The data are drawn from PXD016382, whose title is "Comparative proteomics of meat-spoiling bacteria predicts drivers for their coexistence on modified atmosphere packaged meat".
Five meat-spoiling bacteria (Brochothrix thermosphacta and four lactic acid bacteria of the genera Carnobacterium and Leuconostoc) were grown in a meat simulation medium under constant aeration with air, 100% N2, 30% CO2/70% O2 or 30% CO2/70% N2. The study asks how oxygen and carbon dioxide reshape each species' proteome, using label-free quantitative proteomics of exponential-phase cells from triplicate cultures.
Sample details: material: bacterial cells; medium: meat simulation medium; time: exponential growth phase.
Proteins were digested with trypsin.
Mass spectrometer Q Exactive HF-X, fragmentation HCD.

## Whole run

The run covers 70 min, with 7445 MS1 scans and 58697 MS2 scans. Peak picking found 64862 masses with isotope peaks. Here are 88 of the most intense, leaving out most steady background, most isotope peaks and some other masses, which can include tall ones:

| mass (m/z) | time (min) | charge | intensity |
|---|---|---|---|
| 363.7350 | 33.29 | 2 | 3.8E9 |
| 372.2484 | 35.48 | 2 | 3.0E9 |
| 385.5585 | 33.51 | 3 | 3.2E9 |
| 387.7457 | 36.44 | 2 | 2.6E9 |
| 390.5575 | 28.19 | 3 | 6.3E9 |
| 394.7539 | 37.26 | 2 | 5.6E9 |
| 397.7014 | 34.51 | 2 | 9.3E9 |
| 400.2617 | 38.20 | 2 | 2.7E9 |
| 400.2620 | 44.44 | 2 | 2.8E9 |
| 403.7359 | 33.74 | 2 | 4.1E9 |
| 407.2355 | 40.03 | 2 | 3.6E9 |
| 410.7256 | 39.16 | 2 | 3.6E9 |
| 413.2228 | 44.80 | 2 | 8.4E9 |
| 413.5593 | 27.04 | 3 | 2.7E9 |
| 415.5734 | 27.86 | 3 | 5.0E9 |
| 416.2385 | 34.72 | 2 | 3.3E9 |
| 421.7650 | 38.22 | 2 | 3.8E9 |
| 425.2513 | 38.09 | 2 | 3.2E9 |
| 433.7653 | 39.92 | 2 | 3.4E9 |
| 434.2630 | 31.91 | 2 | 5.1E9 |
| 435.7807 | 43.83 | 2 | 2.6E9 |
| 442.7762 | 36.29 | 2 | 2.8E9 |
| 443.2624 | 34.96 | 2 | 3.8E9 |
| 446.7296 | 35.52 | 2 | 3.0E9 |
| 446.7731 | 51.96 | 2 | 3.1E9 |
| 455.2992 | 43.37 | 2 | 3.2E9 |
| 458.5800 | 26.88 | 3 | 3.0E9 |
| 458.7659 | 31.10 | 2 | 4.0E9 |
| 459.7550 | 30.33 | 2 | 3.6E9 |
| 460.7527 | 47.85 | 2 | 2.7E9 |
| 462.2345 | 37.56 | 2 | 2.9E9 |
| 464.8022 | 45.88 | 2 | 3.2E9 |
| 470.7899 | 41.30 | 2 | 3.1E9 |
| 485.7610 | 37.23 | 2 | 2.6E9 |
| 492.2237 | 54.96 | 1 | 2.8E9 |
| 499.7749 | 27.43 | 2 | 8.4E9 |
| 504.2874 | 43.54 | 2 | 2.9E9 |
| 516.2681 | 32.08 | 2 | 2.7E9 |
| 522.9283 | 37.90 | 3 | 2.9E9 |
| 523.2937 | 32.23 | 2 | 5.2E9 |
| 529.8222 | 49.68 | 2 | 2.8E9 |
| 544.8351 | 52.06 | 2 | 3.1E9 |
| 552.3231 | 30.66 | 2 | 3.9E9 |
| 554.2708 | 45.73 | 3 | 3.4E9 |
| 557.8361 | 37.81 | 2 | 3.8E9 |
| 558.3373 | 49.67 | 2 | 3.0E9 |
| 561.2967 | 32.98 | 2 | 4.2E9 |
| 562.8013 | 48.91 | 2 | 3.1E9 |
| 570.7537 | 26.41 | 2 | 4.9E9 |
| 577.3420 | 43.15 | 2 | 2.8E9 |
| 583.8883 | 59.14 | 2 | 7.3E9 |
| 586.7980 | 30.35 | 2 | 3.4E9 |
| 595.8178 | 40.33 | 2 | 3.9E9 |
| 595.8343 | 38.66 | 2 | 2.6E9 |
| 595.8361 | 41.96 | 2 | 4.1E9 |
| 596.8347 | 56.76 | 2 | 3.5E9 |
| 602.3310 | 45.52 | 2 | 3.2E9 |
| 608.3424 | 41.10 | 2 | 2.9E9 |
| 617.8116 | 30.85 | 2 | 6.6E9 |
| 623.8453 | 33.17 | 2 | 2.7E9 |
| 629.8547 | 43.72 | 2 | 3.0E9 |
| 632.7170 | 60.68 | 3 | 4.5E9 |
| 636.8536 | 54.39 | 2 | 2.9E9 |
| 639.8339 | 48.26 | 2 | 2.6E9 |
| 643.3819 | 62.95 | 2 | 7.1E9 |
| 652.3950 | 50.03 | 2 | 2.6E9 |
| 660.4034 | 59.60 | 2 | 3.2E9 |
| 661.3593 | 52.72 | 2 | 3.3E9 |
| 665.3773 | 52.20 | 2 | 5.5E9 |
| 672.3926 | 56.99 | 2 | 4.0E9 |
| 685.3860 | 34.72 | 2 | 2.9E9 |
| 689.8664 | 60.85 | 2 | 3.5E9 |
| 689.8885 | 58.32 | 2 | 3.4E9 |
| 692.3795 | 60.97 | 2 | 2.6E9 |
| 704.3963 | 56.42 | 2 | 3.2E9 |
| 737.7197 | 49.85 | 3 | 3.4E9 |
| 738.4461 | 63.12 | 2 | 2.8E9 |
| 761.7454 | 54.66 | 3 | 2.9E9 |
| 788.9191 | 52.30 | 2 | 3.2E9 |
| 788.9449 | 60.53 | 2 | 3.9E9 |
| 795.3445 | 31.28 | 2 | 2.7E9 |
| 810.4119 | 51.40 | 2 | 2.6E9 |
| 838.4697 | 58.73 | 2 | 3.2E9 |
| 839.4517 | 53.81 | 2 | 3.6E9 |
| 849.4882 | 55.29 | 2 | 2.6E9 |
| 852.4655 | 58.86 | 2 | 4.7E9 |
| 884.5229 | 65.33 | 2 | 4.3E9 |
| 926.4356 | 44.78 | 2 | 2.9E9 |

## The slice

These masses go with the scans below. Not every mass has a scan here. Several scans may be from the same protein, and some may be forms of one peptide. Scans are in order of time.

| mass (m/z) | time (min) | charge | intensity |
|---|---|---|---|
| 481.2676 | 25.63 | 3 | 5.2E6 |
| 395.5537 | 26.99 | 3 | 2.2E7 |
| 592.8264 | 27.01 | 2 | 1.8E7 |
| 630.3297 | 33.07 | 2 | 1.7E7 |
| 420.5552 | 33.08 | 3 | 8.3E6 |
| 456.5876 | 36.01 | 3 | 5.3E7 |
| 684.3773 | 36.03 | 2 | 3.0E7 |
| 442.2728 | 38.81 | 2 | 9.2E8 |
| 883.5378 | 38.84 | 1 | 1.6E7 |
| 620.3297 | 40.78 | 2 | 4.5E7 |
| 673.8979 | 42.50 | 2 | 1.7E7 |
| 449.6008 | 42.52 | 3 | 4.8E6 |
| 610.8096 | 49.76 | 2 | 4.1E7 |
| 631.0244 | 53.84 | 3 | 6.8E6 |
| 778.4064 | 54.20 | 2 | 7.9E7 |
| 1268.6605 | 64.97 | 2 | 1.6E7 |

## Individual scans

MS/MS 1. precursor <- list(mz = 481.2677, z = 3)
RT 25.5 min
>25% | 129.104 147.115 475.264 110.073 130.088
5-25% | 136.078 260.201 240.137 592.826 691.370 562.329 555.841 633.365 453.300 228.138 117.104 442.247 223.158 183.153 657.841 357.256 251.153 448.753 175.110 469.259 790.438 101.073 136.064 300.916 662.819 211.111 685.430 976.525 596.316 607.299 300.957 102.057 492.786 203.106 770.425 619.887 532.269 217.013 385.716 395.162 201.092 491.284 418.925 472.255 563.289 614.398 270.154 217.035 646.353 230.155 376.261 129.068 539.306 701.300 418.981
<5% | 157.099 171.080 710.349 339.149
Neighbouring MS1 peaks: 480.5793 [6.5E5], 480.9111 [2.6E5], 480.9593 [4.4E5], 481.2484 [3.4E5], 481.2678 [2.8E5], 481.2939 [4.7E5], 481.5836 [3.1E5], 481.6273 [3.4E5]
Explained peaks:
147.12: y(1) +K
260.20: y(2) +L
633.37: y(6)
770.43: y(7) +H
385.72: y(7)++
492.79: y(9)++ +LT
592.83: y(11)++ +AE
129.10: y(1)-H2O
130.09: y(1)-NH3
240.14: b(2)-H2O
532.27: b(10)-H2O++
102.06: a(1)
230.16: a(2)
475.26: p-H2O+++
110.07: imm. H
Leading candidate: EKAELTHSANTLK
Reliability: 0.98
Protein: L-lactate dehydrogenase (ldhL, A0A2X0QLU9)

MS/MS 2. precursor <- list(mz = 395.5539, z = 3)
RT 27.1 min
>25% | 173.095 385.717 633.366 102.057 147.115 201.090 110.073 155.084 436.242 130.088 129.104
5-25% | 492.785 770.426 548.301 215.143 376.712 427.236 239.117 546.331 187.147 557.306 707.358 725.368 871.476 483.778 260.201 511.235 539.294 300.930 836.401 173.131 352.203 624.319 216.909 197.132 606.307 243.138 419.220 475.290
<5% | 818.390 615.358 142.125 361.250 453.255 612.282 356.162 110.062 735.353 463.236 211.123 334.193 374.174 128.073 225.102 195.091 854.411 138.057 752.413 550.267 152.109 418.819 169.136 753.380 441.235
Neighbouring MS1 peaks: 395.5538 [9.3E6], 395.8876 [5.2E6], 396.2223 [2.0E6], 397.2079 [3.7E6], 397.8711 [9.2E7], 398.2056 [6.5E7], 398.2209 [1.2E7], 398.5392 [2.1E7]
Compared with scan 1, this peptide measures about 257.14 Da lighter. Recurring here: scan 1's y(1), y(2), y(6), y(7), y(7)++ and y(9)++.
Explained peaks:
147.12: y(1) +K
260.20: y(2) +L
361.25: y(3) +T
475.29: y(4) +N
546.33: y(5) +A
633.37: y(6) +S
770.43: y(7) +H
385.72: y(7)++
871.48: y(8) +T
436.24: y(8)++
492.79: y(9)++ +L
557.31: y(10)++ +E
201.09: b(2) +AE
129.10: y(1)-H2O
130.09: y(1)-NH3
615.36: y(6)-H2O
752.41: y(7)-H2O
376.71: y(7)-H2O++
427.24: y(8)-H2O++
483.78: y(9)-H2O++
548.30: y(10)-H2O++
173.10: a(2)
187.15: LT-CO internal
197.13: LT-H2O internal
211.12: TH-CO internal
215.14: LT internal
225.10: HS internal
239.12: TH internal
243.14: EL internal
334.19: LTH-H2O internal
352.20: LTH internal
374.17: SANT internal
102.06: imm. E
110.07: imm. H
Leading candidate: AELTHSANTLK
Reliability: 0.99
Protein: L-lactate dehydrogenase (ldhL, A0A2X0QLU9)

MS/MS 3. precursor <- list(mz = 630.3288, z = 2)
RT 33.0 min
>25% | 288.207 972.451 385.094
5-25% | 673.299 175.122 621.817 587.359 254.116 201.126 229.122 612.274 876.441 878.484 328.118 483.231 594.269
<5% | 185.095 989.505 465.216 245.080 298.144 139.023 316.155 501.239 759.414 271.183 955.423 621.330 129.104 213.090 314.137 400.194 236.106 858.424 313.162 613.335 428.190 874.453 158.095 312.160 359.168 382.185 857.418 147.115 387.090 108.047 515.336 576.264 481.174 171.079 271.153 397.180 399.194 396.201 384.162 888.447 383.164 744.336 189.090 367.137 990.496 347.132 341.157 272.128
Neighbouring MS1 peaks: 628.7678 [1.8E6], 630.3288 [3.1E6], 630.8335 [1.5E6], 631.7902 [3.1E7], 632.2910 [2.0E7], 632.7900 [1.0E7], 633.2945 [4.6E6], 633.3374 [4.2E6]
Explained peaks:
175.12: y(1) +R
288.21: y(2) +L
587.36: y(5) +ALD
759.41: y(7) +GD
888.45: y(8) +E
989.51: y(9) +T
271.15: b(2) +NR
673.30: b(6)
744.34: b(7) +A
857.42: b(8) +L
972.45: b(9) +D
158.10: y(1)-NH3
271.18: y(2)-NH3
483.23: b(4)-H2O
955.42: b(9)-NH3
621.33: p-H2O++
621.82: p-NH3++
201.13: LD-CO internal
229.12: LD internal
Leading candidate: NRTEGDALDLR
Reliability: 0.99
Protein: L-lactate dehydrogenase (ldhL, A0A2X0QLU9)

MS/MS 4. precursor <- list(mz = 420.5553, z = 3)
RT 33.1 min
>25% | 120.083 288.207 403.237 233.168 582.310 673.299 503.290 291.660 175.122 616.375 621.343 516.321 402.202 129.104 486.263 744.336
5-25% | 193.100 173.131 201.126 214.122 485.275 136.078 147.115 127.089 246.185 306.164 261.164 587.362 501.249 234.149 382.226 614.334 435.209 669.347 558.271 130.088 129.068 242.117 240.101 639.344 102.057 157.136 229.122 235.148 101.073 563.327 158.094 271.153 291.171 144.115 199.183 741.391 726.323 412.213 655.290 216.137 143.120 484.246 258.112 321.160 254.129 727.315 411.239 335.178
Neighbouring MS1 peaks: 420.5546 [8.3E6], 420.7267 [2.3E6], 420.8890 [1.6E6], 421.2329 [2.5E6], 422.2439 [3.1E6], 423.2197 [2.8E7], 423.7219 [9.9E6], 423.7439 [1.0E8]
Same neutral mass as scan 3, at another charge and at about the same time. Shared peaks include that scan's b(2), b(6), b(7), y(1), y(2) and y(5).
Explained peaks:
175.12: y(1) +R
288.21: y(2) +L
403.24: y(3) +D
516.32: y(4) +L
587.36: y(5) +A
271.15: b(2) +NR
501.25: b(4) +TE
558.27: b(5) +G
673.30: b(6) +D
744.34: b(7) +A
158.09: y(1)-NH3
254.13: b(2)-NH3
655.29: b(6)-H2O
726.32: b(7)-H2O
727.32: b(7)-NH3
102.06: imm. E
Leading candidate: NRTEGDALDLR
Reliability: 0.99
Protein: L-lactate dehydrogenase (ldhL, A0A2X0QLU9)

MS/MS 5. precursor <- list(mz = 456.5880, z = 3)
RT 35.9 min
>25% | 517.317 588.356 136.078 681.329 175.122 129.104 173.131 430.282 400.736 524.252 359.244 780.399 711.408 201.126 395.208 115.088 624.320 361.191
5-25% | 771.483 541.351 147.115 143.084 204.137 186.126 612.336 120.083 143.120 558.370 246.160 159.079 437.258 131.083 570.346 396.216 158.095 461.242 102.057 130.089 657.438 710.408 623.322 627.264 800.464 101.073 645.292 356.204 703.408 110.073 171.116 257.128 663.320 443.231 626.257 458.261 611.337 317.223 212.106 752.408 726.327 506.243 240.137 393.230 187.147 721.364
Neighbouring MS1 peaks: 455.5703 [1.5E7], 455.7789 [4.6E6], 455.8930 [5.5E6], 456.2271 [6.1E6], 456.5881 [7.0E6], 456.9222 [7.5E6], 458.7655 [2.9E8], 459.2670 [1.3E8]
Explained peaks:
175.12: y(1) +R
246.16: y(2) +A
359.24: y(3) +L
430.28: y(4) +A
517.32: y(5) +S
588.36: y(6) +A
186.13: b(2) +KG
461.24: b(5) +STS
681.33: b(7) +YG
780.40: b(8) +V
158.10: y(1)-NH3
570.35: y(6)-H2O
443.23: b(5)-H2O
663.32: b(7)-H2O
752.41: a(8)
131.08: AS-CO internal
143.12: VA-CO internal
159.08: AS internal
171.12: VA internal
136.08: imm. Y
Leading candidate: KGSTSYGVASALAR
Reliability: 0.99
Protein: L-lactate dehydrogenase (ldhL, A0A2X0QLU9)
Apparently also in the isolation window: AANVQLIGK [z=2] - b(2) 143.08, y(1) 147.12, y(2) 204.14, b(3) 257.13, y(3) 317.22, y(5) 558.37, y(6) 657.44, y(7) 771.48

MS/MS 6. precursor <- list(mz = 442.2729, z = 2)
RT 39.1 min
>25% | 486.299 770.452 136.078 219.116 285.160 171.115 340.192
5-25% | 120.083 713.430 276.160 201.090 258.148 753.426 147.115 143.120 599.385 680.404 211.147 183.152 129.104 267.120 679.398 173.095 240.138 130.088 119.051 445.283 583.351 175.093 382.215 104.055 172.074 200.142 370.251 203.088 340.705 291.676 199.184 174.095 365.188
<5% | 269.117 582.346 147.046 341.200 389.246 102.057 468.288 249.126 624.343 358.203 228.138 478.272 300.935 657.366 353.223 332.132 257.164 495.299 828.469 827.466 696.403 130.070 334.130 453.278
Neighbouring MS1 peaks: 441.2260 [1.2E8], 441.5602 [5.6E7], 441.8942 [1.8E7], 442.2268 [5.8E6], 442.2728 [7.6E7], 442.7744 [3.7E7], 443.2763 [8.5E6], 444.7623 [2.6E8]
Explained peaks:
147.12: y(1) +K
276.16: y(2) +E
389.25: y(3) +I
486.30: y(4) +P
599.39: y(5) +L
713.43: y(6) +N
770.45: y(7) +G
171.12: b(2) +IG
285.16: b(3) +N
495.30: b(5) +LP
129.10: y(1)-H2O
130.09: y(1)-NH3
258.15: y(2)-H2O
468.29: y(4)-H2O
696.40: y(6)-NH3
753.43: y(7)-NH3
478.27: b(5)-NH3
143.12: a(2)
257.16: a(3)
172.07: GN internal
183.15: LP-CO internal
200.14: NL-CO internal
211.15: LP internal
228.14: NL internal
340.19: PIE internal
382.22: GNLP internal
453.28: LPIE internal
102.06: imm. E
Leading candidate: IGNLPIEK
Reliability: 0.99
Protein: L-lactate dehydrogenase (ldhL, A0A2X0QLU9)

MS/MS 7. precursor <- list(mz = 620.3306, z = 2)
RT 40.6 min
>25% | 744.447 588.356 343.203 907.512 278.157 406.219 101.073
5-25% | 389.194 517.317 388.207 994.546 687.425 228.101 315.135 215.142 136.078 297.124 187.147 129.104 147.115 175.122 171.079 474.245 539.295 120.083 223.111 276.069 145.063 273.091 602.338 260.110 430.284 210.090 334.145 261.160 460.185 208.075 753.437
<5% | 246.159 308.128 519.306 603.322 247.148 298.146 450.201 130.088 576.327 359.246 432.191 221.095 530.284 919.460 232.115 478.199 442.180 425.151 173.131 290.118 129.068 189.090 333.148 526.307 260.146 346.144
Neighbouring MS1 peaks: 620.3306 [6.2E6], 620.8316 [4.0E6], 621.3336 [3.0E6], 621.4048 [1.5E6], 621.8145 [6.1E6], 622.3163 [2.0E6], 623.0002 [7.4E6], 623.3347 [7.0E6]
Relative to scan 5, the neutral mass is about 128.10 Da lighter. Shared peaks include scan 5's y(1), y(2), y(3), y(4), y(5) and y(6). Moved by the same mass: scan 5's b(5) to 333.15 (b(4) here).
Explained peaks:
175.12: y(1) +R
246.16: y(2) +A
359.25: y(3) +L
430.28: y(4) +A
517.32: y(5) +S
588.36: y(6) +A
687.43: y(7) +V
744.45: y(8) +G
907.51: y(9) +Y
994.55: y(10) +S
145.06: b(2) +GS
333.15: b(4) +TS
539.30: y(11)-H2O++
228.10: b(3)-H2O
315.14: b(4)-H2O
478.20: b(5)-H2O
171.08: ST-H2O internal
189.09: ST internal
221.10: YG internal
290.12: SYG-H2O internal
308.13: SYG internal
343.20: ASAL internal
136.08: imm. Y
Leading candidate: GSTSYGVASALAR
Reliability: 0.99
Protein: L-lactate dehydrogenase (ldhL, A0A2X0QLU9)

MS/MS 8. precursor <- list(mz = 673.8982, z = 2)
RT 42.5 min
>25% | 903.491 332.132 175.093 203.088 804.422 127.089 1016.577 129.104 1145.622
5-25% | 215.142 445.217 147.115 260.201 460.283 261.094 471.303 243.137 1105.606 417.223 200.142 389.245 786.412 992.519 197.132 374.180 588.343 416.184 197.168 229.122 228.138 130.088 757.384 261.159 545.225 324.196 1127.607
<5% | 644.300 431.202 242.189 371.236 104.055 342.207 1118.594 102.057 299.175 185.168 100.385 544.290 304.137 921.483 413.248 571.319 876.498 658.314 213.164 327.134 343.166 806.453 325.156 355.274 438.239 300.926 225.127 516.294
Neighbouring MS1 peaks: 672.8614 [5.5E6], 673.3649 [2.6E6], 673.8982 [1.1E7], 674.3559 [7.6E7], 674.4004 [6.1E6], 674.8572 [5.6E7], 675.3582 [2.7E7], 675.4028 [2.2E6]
Explained peaks:
147.12: y(1) +K
261.16: y(2) +N
471.30: y(4) +PL
806.45: y(7) +SFT
921.48: y(8) +D
992.52: y(9) +A
1105.61: y(10) +I
242.19: b(2) +KI
355.27: b(3) +I
876.50: b(8)
129.10: y(1)-H2O
130.09: y(1)-NH3
Leading candidate: KIIADSFTPLNK
Reliability: 0.90
Protein: L-lactate dehydrogenase (ldhL, A0A2X0QLU9)

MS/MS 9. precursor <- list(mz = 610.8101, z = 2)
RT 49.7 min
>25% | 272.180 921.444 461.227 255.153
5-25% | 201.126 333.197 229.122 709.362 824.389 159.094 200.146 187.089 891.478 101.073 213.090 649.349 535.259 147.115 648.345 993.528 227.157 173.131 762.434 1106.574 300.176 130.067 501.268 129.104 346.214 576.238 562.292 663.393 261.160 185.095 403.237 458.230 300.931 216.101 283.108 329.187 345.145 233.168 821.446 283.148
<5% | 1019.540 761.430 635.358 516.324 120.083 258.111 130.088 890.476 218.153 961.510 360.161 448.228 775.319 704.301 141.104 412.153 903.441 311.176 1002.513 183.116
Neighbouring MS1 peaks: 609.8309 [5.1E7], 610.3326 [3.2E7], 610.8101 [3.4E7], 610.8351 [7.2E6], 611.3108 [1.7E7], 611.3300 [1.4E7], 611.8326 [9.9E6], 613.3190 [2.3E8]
Explained peaks:
147.12: y(1) +K
218.15: y(2) +A
346.21: y(3) +Q
562.29: y(5) +TD
709.36: y(6) +F
824.39: y(7) +D
921.44: y(8) +P
461.23: y(8)++
300.18: b(2) +WI
129.10: y(1)-H2O
130.09: y(1)-NH3
201.13: y(2)-NH3
329.19: y(3)-NH3
903.44: y(8)-H2O
272.18: a(2)
185.10: PD-CO internal
213.09: PD internal
345.15: TDQ internal
360.16: PDF internal
576.24: PDFTD internal
704.30: PDFTDQ internal
101.07: imm. Q
120.08: imm. F
159.09: imm. W
Leading candidate: WIPDFTDQAK
Reliability: 0.99
Protein: L-lactate dehydrogenase (ldhL, A0A2X0QLU9)
Apparently also in the isolation window: LSQEILSDWK [z=2] - y(2) 333.20, y(3) 448.23, b(4) 458.23, y(4) 535.26, y(5) 648.35, y(6) 761.43, y(7) 890.48

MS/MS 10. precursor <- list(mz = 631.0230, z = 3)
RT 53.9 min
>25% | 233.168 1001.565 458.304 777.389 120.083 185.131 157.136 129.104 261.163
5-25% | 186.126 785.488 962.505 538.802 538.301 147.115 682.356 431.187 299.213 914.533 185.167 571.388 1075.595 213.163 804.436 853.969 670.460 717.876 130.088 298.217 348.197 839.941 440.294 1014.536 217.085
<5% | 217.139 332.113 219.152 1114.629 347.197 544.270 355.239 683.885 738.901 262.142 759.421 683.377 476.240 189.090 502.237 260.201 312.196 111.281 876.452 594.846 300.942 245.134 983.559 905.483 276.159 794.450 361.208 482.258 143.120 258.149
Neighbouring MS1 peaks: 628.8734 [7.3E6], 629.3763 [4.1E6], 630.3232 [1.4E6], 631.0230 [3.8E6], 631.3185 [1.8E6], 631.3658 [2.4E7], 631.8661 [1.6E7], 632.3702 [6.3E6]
Explained peaks:
147.12: y(1) +K
262.14: y(2) +D
361.21: y(3) +V
476.24: y(4) +D
759.42: y(7) +GIL
1001.57: y(9) +EL
683.38: y(13)++
804.44: y(15)++ +NQ
853.97: y(16)++ +V
185.13: b(2) +AL
129.10: y(1)-H2O
130.09: y(1)-NH3
983.56: y(9)-H2O
738.90: y(14)-NH3++
1114.63: b(11)-H2O
157.14: a(2)
683.89: y(13)++ 13C
Leading candidate: ALVNQGIGHELGILDVDK
Reliability: 0.99
Protein: L-lactate dehydrogenase (ldhL, A0A2X0QLU9)

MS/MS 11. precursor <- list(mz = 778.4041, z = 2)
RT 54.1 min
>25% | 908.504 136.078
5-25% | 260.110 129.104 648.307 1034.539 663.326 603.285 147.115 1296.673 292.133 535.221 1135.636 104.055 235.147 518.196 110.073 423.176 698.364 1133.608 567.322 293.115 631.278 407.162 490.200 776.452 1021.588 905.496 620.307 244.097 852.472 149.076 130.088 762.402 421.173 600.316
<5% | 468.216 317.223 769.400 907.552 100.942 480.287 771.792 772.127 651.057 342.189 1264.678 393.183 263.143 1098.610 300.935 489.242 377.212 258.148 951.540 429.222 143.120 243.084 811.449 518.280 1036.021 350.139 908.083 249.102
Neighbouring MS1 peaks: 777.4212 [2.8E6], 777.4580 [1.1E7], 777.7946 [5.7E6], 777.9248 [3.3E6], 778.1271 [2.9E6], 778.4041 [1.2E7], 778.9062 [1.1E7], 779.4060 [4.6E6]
Explained peaks:
147.12: y(1) +K
317.22: y(3) +AV
480.29: y(4) +Y
567.32: y(5) +S
698.36: y(6) +M
811.45: y(7) +I
908.50: y(8) +P
1021.59: y(9) +I
1135.64: y(10) +N
1264.68: y(11) +E
292.13: b(3) +AGY
535.22: b(5) +EN
648.31: b(6) +I
129.10: y(1)-H2O
130.09: y(1)-NH3
518.20: b(5)-NH3
631.28: b(6)-NH3
769.40: p-H2O++
244.10: EN internal
293.12: YE internal
342.19: PIM internal
350.14: GYE internal
407.16: YEN internal
429.22: PIMS internal
663.33: PIMSYA internal
104.06: imm. M
136.08: imm. Y
Leading candidate: AGYENIPIMSYAVK
Reliability: 0.99
Protein: Delta-aminolevulinic acid dehydratase (hemB, A0A291KIZ4)
Apparently also in the isolation window: MQYVEEGVNLFAR [z=2] - b(2) 260.11, b(3) 423.18, y(7) 776.45, y(8) 905.50, y(9) 1034.54, y(10) 1133.61, y(11) 1296.67

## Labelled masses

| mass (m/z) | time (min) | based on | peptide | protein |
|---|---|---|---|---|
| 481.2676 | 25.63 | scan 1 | EKAELTHSANTLK | ldhL |
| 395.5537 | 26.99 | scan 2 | AELTHSANTLK | ldhL |
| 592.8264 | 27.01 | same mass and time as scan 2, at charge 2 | AELTHSANTLK | ldhL |
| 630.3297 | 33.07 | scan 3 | NRTEGDALDLR | ldhL |
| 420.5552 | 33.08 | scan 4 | NRTEGDALDLR | ldhL |
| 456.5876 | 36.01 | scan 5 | KGSTSYGVASALAR | ldhL |
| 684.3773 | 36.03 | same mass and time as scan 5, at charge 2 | KGSTSYGVASALAR | ldhL |
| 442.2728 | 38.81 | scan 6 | IGNLPIEK | ldhL |
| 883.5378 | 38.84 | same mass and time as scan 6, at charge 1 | IGNLPIEK | ldhL |
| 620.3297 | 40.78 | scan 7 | GSTSYGVASALAR | ldhL |
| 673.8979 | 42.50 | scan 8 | KIIADSFTPLNK | ldhL |
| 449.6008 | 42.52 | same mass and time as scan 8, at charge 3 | KIIADSFTPLNK | ldhL |
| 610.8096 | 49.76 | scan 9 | WIPDFTDQAK | ldhL |
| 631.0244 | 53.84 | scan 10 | ALVNQGIGHELGILDVDK | ldhL |
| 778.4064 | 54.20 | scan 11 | AGYENIPIMSYAVK | hemB |
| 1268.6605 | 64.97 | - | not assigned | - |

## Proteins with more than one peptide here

- Scans 1, 2, 3, 4, 5, 6, 7, 8, 9 and 10: 9 peptides of L-lactate dehydrogenase (ldhL, A0A2X0QLU9). These scans cover residues 24-52, 191-208, 226-239 and 293-317 of its 317 residues.